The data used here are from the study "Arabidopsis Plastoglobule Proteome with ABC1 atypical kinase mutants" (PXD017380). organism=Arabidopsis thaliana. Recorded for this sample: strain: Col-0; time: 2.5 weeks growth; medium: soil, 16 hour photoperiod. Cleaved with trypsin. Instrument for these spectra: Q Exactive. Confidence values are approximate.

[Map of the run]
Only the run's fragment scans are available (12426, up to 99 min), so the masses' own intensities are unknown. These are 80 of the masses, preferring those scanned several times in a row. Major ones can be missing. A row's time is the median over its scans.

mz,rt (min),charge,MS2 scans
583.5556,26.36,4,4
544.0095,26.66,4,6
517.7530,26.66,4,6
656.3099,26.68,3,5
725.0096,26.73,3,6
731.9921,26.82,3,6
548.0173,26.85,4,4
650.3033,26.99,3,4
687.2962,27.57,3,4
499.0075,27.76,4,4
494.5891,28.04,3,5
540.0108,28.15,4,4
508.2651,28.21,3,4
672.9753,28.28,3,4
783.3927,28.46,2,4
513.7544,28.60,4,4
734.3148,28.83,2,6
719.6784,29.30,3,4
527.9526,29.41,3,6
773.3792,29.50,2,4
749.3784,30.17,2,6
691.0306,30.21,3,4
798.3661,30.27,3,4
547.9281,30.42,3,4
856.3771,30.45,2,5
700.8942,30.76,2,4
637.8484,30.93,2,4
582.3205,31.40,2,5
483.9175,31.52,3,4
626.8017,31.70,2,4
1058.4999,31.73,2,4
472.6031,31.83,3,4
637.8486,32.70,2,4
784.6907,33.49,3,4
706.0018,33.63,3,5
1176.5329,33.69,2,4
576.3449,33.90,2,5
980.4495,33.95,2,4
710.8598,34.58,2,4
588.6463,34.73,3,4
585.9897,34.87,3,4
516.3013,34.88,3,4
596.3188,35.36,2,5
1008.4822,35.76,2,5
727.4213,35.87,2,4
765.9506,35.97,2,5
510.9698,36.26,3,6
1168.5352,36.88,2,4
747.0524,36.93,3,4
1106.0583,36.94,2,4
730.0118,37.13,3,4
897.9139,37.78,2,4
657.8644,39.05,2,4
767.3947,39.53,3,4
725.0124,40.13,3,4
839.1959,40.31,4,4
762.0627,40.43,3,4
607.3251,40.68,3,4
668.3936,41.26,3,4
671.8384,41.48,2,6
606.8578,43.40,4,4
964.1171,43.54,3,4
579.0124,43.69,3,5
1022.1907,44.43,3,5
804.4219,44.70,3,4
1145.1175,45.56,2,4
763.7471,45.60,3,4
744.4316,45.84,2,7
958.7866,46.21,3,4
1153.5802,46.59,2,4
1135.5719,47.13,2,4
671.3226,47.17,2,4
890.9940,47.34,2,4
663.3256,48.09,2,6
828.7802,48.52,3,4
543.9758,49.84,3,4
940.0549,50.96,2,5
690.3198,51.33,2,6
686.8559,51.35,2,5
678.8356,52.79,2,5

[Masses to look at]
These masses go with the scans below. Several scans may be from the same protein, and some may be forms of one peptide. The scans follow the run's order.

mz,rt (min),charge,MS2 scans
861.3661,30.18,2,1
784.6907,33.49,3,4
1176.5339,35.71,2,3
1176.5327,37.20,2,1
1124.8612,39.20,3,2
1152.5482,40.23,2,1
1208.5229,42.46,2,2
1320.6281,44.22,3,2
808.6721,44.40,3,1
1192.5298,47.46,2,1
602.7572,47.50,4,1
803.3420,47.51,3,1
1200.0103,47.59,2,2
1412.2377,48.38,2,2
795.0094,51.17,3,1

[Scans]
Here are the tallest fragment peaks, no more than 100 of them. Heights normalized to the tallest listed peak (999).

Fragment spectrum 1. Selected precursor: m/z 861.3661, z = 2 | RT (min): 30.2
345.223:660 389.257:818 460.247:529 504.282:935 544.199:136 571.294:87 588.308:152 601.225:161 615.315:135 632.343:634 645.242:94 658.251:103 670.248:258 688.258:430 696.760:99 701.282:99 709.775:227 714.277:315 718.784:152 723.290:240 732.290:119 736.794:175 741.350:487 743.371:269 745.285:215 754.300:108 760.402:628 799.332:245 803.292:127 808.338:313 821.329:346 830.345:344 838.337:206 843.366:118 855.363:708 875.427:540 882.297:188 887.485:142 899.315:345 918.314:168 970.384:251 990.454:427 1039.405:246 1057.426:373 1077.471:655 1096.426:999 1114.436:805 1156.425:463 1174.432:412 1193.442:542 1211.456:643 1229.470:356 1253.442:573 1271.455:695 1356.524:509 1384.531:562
Annotated peaks: y3 = 389.257, y4 = 504.282, b5 = 544.199, y5-NH3 = 615.315, y5 = 632.343, b6 = 645.242, b7-H2O = 714.277, b7 = 732.290, y6-NH3 = 743.371, y6 = 760.402, y7 = 875.427, y8 = 990.454, y9 = 1077.471
Candidate peptides:
1. GLAYDTSDDQQDITR with an aluminium ion in place of three protons (+23.958 Da) (unlocalised) - 0.90
Protein: Ribulose bisphosphate carboxylase/oxygenase activase, chloroplastic (RCA, P10896)

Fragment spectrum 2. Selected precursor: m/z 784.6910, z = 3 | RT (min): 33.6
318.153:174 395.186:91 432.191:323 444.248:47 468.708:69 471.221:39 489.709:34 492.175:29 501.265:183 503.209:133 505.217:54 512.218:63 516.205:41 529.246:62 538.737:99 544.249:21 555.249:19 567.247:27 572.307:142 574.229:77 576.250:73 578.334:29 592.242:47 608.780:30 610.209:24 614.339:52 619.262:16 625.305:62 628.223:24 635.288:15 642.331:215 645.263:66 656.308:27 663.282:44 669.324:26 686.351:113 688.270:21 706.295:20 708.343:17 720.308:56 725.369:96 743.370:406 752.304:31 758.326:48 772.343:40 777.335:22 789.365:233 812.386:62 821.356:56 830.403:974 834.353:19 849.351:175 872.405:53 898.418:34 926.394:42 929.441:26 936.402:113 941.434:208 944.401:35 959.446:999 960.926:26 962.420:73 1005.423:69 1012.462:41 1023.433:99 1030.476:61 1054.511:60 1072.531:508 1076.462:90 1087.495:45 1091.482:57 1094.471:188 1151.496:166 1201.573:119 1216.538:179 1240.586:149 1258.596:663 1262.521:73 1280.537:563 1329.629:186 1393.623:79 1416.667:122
Annotated peaks: b3 = 318.153, b4 = 432.191, y4 = 444.248, y10-H2O²⁺ = 471.221, y5 = 501.265, internal PIMM[Dioxidation] = 505.217, b5-NH3 = 512.218, b5 = 529.246, y6 = 572.307, b6-CH4SO = 578.334, a6 = 614.339, b6-NH3 = 625.305, b6 = 642.331, y14-H2O²⁺ = 656.308, internal PIMM[Dioxidation]SA = 663.282, y7-NH3 = 669.324, y7 = 686.351, y8 = 743.370, y9-H2O = 812.386, y9 = 830.403, b8-CH4SO = 872.405, b8 = 936.402, y10-H2O = 941.434, y10 = 959.446, b9-H2O = 1005.423, b9 = 1023.433, b10-CH4SO = 1030.476, y11-H2O = 1054.511, y11 = 1072.531, b10-H2O = 1076.462, b11-CH4SO = 1087.495, b10 = 1094.471, b11 = 1151.496, y12 = 1201.573, b12-CH4SO = 1216.538, y13-H2O = 1240.586, y13 = 1258.596, b12-H2O = 1262.521, b12 = 1280.537, y14 = 1329.629, b13 = 1393.623, y15 = 1416.667
Candidate peptides:
1. M[Oxidation]GINPIMM[Dioxidation]SAGELESGNAGEPAK - 0.65
2. M[Oxidation]GINPIM[Dioxidation]MSAGELESGNAGEPAK - 0.25
Positional isomers that this scan does not fully resolve.
Protein: Ribulose bisphosphate carboxylase/oxygenase activase, chloroplastic (RCA, P10896)

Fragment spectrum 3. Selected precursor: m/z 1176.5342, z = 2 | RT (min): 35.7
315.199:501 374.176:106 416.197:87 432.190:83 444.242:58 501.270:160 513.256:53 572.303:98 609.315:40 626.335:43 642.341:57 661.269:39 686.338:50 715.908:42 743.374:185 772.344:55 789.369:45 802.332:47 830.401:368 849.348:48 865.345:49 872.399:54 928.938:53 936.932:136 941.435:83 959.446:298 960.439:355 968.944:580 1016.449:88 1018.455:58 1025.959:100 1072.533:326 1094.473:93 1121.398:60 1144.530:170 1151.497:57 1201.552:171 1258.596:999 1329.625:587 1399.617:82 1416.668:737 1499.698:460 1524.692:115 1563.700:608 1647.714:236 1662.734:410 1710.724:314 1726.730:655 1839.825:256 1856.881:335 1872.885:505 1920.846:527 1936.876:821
Annotated peaks: y3 = 315.199, internal PIM[Dioxidation] = 374.176, b4 = 416.197, y4 = 444.242, y5 = 501.270, b5 = 513.256, y6 = 572.303, b6-NH3 = 609.315, b6 = 626.335, y7 = 686.338, y8 = 743.374, b7-NH3 = 772.344, b7 = 789.369, y9 = 830.401, b8-CH4SO = 872.399, y10-H2O = 941.435, y10 = 959.446, y19-NH3²⁺ = 960.439, y19²⁺ = 968.944, y20²⁺ = 1025.959, y11 = 1072.533, b10 = 1094.473, precursor-CH4SO²⁺ = 1144.530, b11 = 1151.497, y13 = 1258.596, y14 = 1329.625, y15-NH3 = 1399.617, y15 = 1416.668, y16-CH4SO = 1499.698, y16 = 1563.700, y17-CH4SO = 1662.734, y17 = 1726.730, y18 = 1839.825, y19 = 1936.876
Candidate peptides:
1. MGINPIM[Dioxidation]M[Oxidation]SAGELESGNAGEPAK - 0.90
Protein: Ribulose bisphosphate carboxylase/oxygenase activase, chloroplastic (RCA, P10896)

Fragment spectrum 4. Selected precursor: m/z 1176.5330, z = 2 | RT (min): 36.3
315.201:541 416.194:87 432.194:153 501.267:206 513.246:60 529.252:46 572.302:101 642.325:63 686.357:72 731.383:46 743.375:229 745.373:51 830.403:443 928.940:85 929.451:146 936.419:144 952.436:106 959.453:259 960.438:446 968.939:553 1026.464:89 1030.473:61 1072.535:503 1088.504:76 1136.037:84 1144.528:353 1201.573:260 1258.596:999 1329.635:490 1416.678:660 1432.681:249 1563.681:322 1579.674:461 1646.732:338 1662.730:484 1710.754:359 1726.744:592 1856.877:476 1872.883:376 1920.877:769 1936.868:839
Annotated peaks: y3 = 315.201, b4 = 432.194, y5 = 501.267, b5 = 529.252, y6 = 572.302, b6 = 642.325, y7 = 686.357, y8 = 743.375, y9 = 830.403, b8 = 936.419, y19-NH3²⁺ = 952.436, y10 = 959.453, b10-CH4SO = 1030.473, y11 = 1072.535, y12 = 1201.573, y13 = 1258.596, y14 = 1329.635, y15 = 1416.678, y16 = 1579.674, y17 = 1710.754, y19 = 1920.877
Candidate peptides:
1. M[Oxidation]GINPIMM[Dioxidation]SAGELESGNAGEPAK - 0.45
2. MGINPIM[Oxidation]M[Dioxidation]SAGELESGNAGEPAK - 0.20
3. MGINP[Oxidation]IMM[Dioxidation]SAGELESGNAGEPAK - 0.15
4. M[Oxidation]GINPIM[Dioxidation]MSAGELESGNAGEPAK - 0.05
Positional isomers that this scan does not fully resolve.
Protein: Ribulose bisphosphate carboxylase/oxygenase activase, chloroplastic (RCA, P10896)

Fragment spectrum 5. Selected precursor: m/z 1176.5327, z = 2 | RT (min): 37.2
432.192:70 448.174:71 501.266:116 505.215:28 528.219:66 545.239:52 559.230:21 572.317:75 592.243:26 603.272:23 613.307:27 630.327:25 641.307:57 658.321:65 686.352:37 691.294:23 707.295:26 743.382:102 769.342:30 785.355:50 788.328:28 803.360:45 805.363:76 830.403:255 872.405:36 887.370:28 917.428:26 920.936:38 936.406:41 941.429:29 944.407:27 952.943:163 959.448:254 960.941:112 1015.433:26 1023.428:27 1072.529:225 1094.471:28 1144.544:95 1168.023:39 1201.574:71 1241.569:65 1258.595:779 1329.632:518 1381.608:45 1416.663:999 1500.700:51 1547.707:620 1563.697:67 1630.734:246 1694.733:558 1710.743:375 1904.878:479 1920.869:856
Same precursor as scan 3. A modification may sit on another residue here, which would move the fragments between the two sites. The peaks in common include scan 3's y5, y7, y9, y10, y11, y13, y14 and y15.
Annotated peaks: y5 = 501.266, b5-NH3 = 528.219, b5 = 545.239, a6 = 630.327, b6 = 658.321, y7 = 686.352, b7-NH3 = 788.328, b7 = 805.363, y9 = 830.403, b8-CH4SO = 872.405, b8 = 936.406, y10-H2O = 941.429, y19²⁺ = 952.943, y10 = 959.448, b9 = 1023.428, y11 = 1072.529, b10 = 1094.471, precursor-NH3²⁺ = 1168.023, y12 = 1201.574, y13-NH3 = 1241.569, y13 = 1258.595, y14 = 1329.632, y15 = 1416.663, y16 = 1547.707, y17-CH4SO = 1630.734, y17 = 1694.733, y19 = 1904.878
Candidate peptides:
1. M[Dioxidation]GINPIM[Oxidation]MSAGELESGNAGEPAK - 0.60
Protein: Ribulose bisphosphate carboxylase/oxygenase activase, chloroplastic (RCA, P10896), if the peptide is right

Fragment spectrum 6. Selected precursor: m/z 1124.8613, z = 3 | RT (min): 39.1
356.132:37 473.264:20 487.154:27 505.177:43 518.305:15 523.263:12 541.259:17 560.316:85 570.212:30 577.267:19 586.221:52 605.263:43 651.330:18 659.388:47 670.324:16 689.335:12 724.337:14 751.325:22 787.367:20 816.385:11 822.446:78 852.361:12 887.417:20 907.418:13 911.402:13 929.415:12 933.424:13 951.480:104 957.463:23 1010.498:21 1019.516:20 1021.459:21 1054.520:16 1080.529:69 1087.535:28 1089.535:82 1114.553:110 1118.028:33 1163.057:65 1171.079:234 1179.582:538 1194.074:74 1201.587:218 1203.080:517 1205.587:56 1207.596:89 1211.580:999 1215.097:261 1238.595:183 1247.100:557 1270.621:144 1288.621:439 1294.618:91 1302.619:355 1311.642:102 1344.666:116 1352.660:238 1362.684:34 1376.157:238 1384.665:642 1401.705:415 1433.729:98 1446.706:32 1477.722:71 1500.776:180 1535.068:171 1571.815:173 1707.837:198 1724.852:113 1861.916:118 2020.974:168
Annotated peaks: y5 = 560.316, a6 = 577.267, b6 = 605.263, y6 = 659.388, y7 = 822.446, b9-H2O = 933.424, y9 = 1114.553, y21²⁺ = 1163.057, y10 = 1201.587, y22-NH3²⁺ = 1203.080, y22²⁺ = 1211.580, y23-NH3²⁺ = 1238.595, y23²⁺ = 1247.100, y11-H2O = 1270.621, y11 = 1288.621, y24-NH3²⁺ = 1302.619, y25-NH3²⁺ = 1376.157, y25²⁺ = 1384.665, y12 = 1401.705, y27²⁺ = 1477.722, y13 = 1500.776, y14 = 1571.815, b20-CH4SO = 2020.974
Candidate peptides:
1. GM[Oxidation]VDSVFQAPM[Dioxidation]GTGTHHAVLSSYEYVSQGLR - 0.85
Protein: Ribulose bisphosphate carboxylase/oxygenase activase, chloroplastic (RCA, P10896)

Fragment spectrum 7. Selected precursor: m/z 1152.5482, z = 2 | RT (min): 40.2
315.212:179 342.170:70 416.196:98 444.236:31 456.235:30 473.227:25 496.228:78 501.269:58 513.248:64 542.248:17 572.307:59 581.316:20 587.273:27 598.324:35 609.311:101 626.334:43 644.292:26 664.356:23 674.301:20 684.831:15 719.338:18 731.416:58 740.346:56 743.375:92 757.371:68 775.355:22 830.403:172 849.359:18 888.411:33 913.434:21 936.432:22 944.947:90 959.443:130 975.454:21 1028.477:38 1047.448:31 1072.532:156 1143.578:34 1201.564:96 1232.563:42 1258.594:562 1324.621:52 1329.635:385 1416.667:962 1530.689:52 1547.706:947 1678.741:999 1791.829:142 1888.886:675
Compared with scan 3, this peptide measures about 47.97 Da lighter. Recurring here: scan 3's y6, y8, y9, y10, y11, y13, y14 and y15. Shifted by that mass, divided by the ion's charge: that scan's y17 to 1678.741, y18 to 1791.829, y19 to 1888.886, y19²⁺ to 944.947.
Annotated peaks: b4 = 416.196, internal PIMM = 473.227, b5-NH3 = 496.228, y5 = 501.269, b5 = 513.248, y6 = 572.307, b6-NH3 = 609.311, b6 = 626.334, b7-NH3 = 740.346, y8 = 743.375, b7 = 757.371, y9 = 830.403, b8 = 888.411, y19-NH3²⁺ = 936.432, y19²⁺ = 944.947, y10 = 959.443, b9 = 975.454, b10-H2O = 1028.477, y11 = 1072.532, y12 = 1201.564, b12 = 1232.563, y13 = 1258.594, y14 = 1329.635, y15 = 1416.667, y16-NH3 = 1530.689, y16 = 1547.706, y17 = 1678.741, y18 = 1791.829, y19 = 1888.886
Candidate peptides:
1. MGINPIMMSAGELESGNAGEPAK - 0.90
Protein: Ribulose bisphosphate carboxylase/oxygenase activase, chloroplastic (RCA, P10896)

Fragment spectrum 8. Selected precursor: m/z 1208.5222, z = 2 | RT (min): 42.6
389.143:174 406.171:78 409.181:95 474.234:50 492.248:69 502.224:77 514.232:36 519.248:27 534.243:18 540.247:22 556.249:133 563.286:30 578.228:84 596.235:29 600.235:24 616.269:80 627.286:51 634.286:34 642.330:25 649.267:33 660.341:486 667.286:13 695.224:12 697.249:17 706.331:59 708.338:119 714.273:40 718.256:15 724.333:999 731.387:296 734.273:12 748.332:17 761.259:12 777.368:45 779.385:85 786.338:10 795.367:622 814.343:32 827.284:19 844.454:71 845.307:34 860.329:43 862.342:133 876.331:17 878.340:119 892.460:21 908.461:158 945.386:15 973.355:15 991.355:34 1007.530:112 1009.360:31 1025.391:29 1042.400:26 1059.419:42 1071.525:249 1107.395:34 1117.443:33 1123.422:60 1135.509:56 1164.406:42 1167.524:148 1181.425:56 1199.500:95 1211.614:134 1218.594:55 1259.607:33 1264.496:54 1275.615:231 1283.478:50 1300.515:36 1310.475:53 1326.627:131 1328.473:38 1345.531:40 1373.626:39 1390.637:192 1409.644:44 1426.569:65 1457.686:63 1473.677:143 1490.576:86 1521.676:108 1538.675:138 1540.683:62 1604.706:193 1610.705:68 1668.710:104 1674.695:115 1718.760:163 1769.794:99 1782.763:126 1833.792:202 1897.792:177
Annotated peaks: b3-NH3 = 389.143, b3 = 406.171, y3 = 409.181, y4-CH4SO = 492.248, b4-NH3 = 502.224, b4 = 519.248, y4 = 556.249, y5-CH4SO = 563.286, internal PAFM[Oxidation]D = 578.228, b5-H2O = 616.269, y5 = 627.286, b5 = 634.286, y6-CH4SO = 660.341, y6-H2O = 706.331, y6 = 724.333, b6 = 748.332, y7-H2O = 777.368, y7 = 795.367, b7-NH3 = 878.340, y8 = 908.461, y9-CH4SO = 1007.530, b8-NH3 = 1009.360, y9 = 1071.525, b9-H2O = 1123.422, y19-H2O²⁺ = 1135.509, b10-NH3 = 1181.425, precursor-H2O²⁺ = 1199.500, y11-CH4SO = 1211.614, y10 = 1218.594, y11 = 1275.615, b11-NH3 = 1328.473, b11 = 1345.531, y12-NH3 = 1373.626, y12 = 1390.637, y13-CH4SO = 1457.686, b12-H2O = 1490.576, y13 = 1521.676, y14 = 1668.710, b14-H2O = 1674.695, y15-CH4SO = 1718.760, y15 = 1782.763, y16-CH4SO = 1833.792, y16 = 1897.792
Candidate peptides:
1. QYNLDNM[Oxidation]MDGFYIAPAFM[Oxidation]DK - 0.95
Protein: Ribulose bisphosphate carboxylase/oxygenase activase, chloroplastic (RCA, P10896)

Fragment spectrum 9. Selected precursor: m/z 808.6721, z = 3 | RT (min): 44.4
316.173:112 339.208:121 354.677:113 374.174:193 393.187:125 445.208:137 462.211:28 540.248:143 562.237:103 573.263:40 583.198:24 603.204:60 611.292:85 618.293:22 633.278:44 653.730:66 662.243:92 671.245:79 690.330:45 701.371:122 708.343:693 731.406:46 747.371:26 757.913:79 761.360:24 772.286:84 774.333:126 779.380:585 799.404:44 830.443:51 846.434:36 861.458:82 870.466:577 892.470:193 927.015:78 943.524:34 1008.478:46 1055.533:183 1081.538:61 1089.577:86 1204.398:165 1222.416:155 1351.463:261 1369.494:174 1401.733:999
Annotated peaks: y6²⁺ = 354.677, y3 = 393.187, y4 = 540.248, internal PAFMD = 562.237, y5 = 611.292, y6-H2O = 690.330, y6 = 708.343, y7-H2O = 761.360, b6 = 772.286, y7 = 779.380, y8 = 892.470, y9 = 1055.533, b10-H2O = 1204.398, b10 = 1222.416, b11-H2O = 1351.463, b11 = 1369.494
Candidate peptides:
1. QYNLDNMM[Oxidation]DGFYIAPAFMDK, carrying an aluminium ion in place of three protons (+23.958 Da) at an undetermined site - 0.25
2. QYNLDNM[Oxidation]MDGFYIAPAFMDK with an aluminium ion in place of three protons (+23.958 Da); the site is not settled - 0.15
Positional isomers that this scan does not fully resolve.
Protein: Ribulose bisphosphate carboxylase/oxygenase activase, chloroplastic (RCA, P10896), if the peptide is right

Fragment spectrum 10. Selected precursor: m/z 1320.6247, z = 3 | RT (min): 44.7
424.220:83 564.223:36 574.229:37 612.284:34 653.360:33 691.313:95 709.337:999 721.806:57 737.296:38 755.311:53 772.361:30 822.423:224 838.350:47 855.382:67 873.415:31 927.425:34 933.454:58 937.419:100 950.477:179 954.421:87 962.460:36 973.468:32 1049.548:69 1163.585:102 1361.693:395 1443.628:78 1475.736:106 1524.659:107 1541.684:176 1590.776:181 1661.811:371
Annotated peaks: y3 = 424.220, b6-H2O = 574.229, y5 = 612.284, y6 = 709.337, b7-H2O = 737.296, b7 = 755.311, y7 = 822.423, b8-H2O = 838.350, y8-NH3 = 933.454, b9-H2O = 937.419, y8 = 950.477, y9 = 1049.548, y10 = 1163.585, y12 = 1361.693, y13 = 1475.736, b14-NH3 = 1524.659, b14 = 1541.684, y14 = 1590.776, y15 = 1661.811
Candidate peptides:
1. M[Oxidation]GGTTQYTVNNQMVNATLMNIADNPTNVQLPGMYNK - 0.90
Protein: Ribulose bisphosphate carboxylase/oxygenase activase, chloroplastic (RCA, P10896)

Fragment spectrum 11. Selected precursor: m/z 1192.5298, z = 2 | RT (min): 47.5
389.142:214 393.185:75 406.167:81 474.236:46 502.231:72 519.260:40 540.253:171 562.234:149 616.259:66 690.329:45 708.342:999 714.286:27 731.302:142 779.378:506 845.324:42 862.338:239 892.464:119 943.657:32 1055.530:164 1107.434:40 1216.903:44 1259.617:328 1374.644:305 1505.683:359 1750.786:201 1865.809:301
Against scan 8, this peptide measures about 31.98 Da lighter. Recurring here: scan 8's b3 and b4. Shifted by that mass: that scan's y15 to 1750.786, y16 to 1865.809.
Annotated peaks: b3-NH3 = 389.142, y3 = 393.185, b3 = 406.167, b4-NH3 = 502.231, b4 = 519.260, y4 = 540.253, internal PAFMD = 562.234, y6-H2O = 690.329, y6 = 708.342, b6-NH3 = 731.302, y7 = 779.378, b7-NH3 = 862.338, y8 = 892.464, y9 = 1055.530, b9-H2O = 1107.434, y11 = 1259.617, y12 = 1374.644, y13 = 1505.683, y15 = 1750.786, y16 = 1865.809
Candidate peptides:
1. QYNLDNMMDGFYIAPAFMDK - 0.99
Protein: Ribulose bisphosphate carboxylase/oxygenase activase, chloroplastic (RCA, P10896)

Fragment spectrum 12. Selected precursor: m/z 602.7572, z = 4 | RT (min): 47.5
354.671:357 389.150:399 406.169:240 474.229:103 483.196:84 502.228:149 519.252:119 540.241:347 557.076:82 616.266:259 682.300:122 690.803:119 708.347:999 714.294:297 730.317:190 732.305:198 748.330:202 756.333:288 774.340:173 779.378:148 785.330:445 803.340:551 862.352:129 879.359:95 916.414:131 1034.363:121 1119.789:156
Annotated peaks: b3-NH3 = 389.150, b3 = 406.169, b4-NH3 = 502.228, b4 = 519.252, y9²⁺ = 540.241, b5-H2O = 616.266, y12-H2O²⁺ = 690.803, y6-H2O = 714.294, b6-H2O = 730.317, y6 = 732.305, b6 = 748.330, y7-H2O = 785.330, y7 = 803.340, b7-NH3 = 862.352, b7 = 879.359, y8 = 916.414
Candidate peptides:
1. QYNLDNMMDGFYIAPAFMDK plus an aluminium ion in place of three protons (+23.958 Da), site not determined - 0.40
Protein: Ribulose bisphosphate carboxylase/oxygenase activase, chloroplastic (RCA, P10896), if the peptide is right

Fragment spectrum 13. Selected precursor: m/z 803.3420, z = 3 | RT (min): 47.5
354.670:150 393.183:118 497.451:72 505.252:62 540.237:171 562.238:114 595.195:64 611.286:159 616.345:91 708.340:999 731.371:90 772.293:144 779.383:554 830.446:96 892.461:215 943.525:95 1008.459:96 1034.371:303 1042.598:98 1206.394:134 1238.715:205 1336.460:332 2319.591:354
Annotated peaks: y6²⁺ = 354.670, y3 = 393.183, internal PAFMD = 562.238, y5 = 611.286, y6 = 708.340, b6 = 772.293, y7 = 779.383, y8 = 892.461, b8 = 1034.371, b10 = 1206.394, b11-NH3 = 1336.460
Candidate peptides:
1. QYNLDNMMDGFYIAPAFMDK plus an aluminium ion in place of three protons (+23.958 Da), site not determined - 0.40
Protein: Ribulose bisphosphate carboxylase/oxygenase activase, chloroplastic (RCA, P10896), if the peptide is right

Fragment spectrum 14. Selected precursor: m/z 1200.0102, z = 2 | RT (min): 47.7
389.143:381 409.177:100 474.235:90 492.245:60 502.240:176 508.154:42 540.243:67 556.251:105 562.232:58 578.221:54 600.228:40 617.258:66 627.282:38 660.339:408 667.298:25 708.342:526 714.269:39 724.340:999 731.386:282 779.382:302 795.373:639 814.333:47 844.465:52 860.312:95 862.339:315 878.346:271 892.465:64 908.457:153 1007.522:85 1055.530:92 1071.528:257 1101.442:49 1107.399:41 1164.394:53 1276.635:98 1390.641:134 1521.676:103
Relative to scan 8, this peptide measures about 17.02 Da lighter. Recurring here: scan 8's y4, y5, y6, y7, y8, y9, y12 and y13. Shifted by that mass: scan 8's b3 to 389.143, b5 to 617.258.
Annotated peaks: b3 = 389.143, y3 = 409.177, y4-CH4SO = 492.245, internal DNM[Oxidation]M = 508.154, y4 = 556.251, b5-NH3 = 600.228, b5 = 617.258, y5 = 627.282, y6-CH4SO = 660.339, b6-NH3 = 714.269, y6 = 724.340, y7 = 795.373, y8-CH4SO = 844.465, b7 = 878.346, y8 = 908.457, y9-CH4SO = 1007.522, y9 = 1071.528, b10-NH3 = 1164.394, y12 = 1390.641, y13 = 1521.676
Candidate peptides:
1. [Gln->pyro-Glu]-QYNLDNM[Oxidation]MDGFYIAPAFM[Oxidation]DK - 0.75
2. [Gln->pyro-Glu]-QYNLDNMM[Oxidation]DGFYIAPAFM[Oxidation]DK - 0.20
Positional isomers that this scan does not fully resolve.
Protein: Ribulose bisphosphate carboxylase/oxygenase activase, chloroplastic (RCA, P10896)

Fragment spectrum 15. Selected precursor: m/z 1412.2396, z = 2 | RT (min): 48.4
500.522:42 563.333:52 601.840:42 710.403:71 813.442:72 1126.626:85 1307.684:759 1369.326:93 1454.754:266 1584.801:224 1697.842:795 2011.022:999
Annotated peaks: y5 = 563.333, y6 = 710.403, b7 = 813.442, y12 = 1307.684, y13 = 1454.754, y15 = 1697.842
Candidate peptides:
1. IKDEDIVTLVDQFPGQSIDFFGALR - 0.90
Protein: Ribulose bisphosphate carboxylase/oxygenase activase, chloroplastic (RCA, P10896)

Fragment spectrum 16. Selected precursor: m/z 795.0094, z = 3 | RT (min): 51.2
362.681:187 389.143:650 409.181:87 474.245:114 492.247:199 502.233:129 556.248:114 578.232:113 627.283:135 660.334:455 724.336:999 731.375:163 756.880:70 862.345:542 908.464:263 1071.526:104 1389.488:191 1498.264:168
Compared with scan 8, the neutral mass is about 33.02 Da lighter. The peaks in common include that scan's y3, y4, y5, y6, y8 and y9.
Annotated peaks: b3 = 389.143, y3 = 409.181, y4-CH4SO = 492.247, b4 = 502.233, y4 = 556.248, internal PAFM[Oxidation]D = 578.232, y5 = 627.283, y6 = 724.336, y7-CH4SO = 731.375, b7 = 862.345, y8 = 908.464, y9 = 1071.526
Candidate peptides:
1. [Gln->pyro-Glu]-QYNLDNMMDGFYIAPAFM[Oxidation]DK - 0.90
Protein: Ribulose bisphosphate carboxylase/oxygenase activase, chloroplastic (RCA, P10896)

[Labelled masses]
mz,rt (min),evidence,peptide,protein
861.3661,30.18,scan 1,GLAYDTSDDQQDITR with an aluminium ion in place of three protons (+23.958 Da); the site is not settled,RCA
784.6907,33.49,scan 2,M[Oxidation]GINPIMM[Dioxidation]SAGELESGNAGEPAK (site uncertain),RCA
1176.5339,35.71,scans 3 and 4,MGINPIM[Dioxidation]M[Oxidation]SAGELESGNAGEPAK,RCA
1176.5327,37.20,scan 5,M[Dioxidation]GINPIM[Oxidation]MSAGELESGNAGEPAK (uncertain),"RCA, if the peptide is right"
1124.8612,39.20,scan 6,GM[Oxidation]VDSVFQAPM[Dioxidation]GTGTHHAVLSSYEYVSQGLR,RCA
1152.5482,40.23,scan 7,MGINPIMMSAGELESGNAGEPAK,RCA
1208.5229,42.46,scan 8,QYNLDNM[Oxidation]MDGFYIAPAFM[Oxidation]DK,RCA
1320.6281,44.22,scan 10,M[Oxidation]GGTTQYTVNNQMVNATLMNIADNPTNVQLPGMYNK,RCA
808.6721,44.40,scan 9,"QYNLDNMM[Oxidation]DGFYIAPAFMDK and an aluminium ion in place of three protons (+23.958 Da), position not fixed by the fragments (only a guess)","RCA, if the peptide is right"
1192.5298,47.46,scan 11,QYNLDNMMDGFYIAPAFMDK,RCA
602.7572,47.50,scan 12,"QYNLDNMMDGFYIAPAFMDK, carrying an aluminium ion in place of three protons (+23.958 Da) at an undetermined site (only a guess)","RCA, if the peptide is right"
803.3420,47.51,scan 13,QYNLDNMMDGFYIAPAFMDK + an aluminium ion in place of three protons (+23.958 Da) (site open) (only a guess),"RCA, if the peptide is right"
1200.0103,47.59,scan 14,[Gln->pyro-Glu]-QYNLDNM[Oxidation]MDGFYIAPAFM[Oxidation]DK (site uncertain),RCA
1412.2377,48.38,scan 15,IKDEDIVTLVDQFPGQSIDFFGALR,RCA
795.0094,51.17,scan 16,[Gln->pyro-Glu]-QYNLDNMMDGFYIAPAFM[Oxidation]DK,RCA

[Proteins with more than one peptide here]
- Scans 1, 2, 3, 4, 6, 7, 8, 10, 11, 14, 15 and 16: 6 peptides of Ribulose bisphosphate carboxylase/oxygenase activase, chloroplastic (RCA, P10896). These scans cover residues 73-87, 90-140, 182-204, 237-272 and 325-349 of its 474 residues. Scans 5, 9, 12 and 13 may belong here too.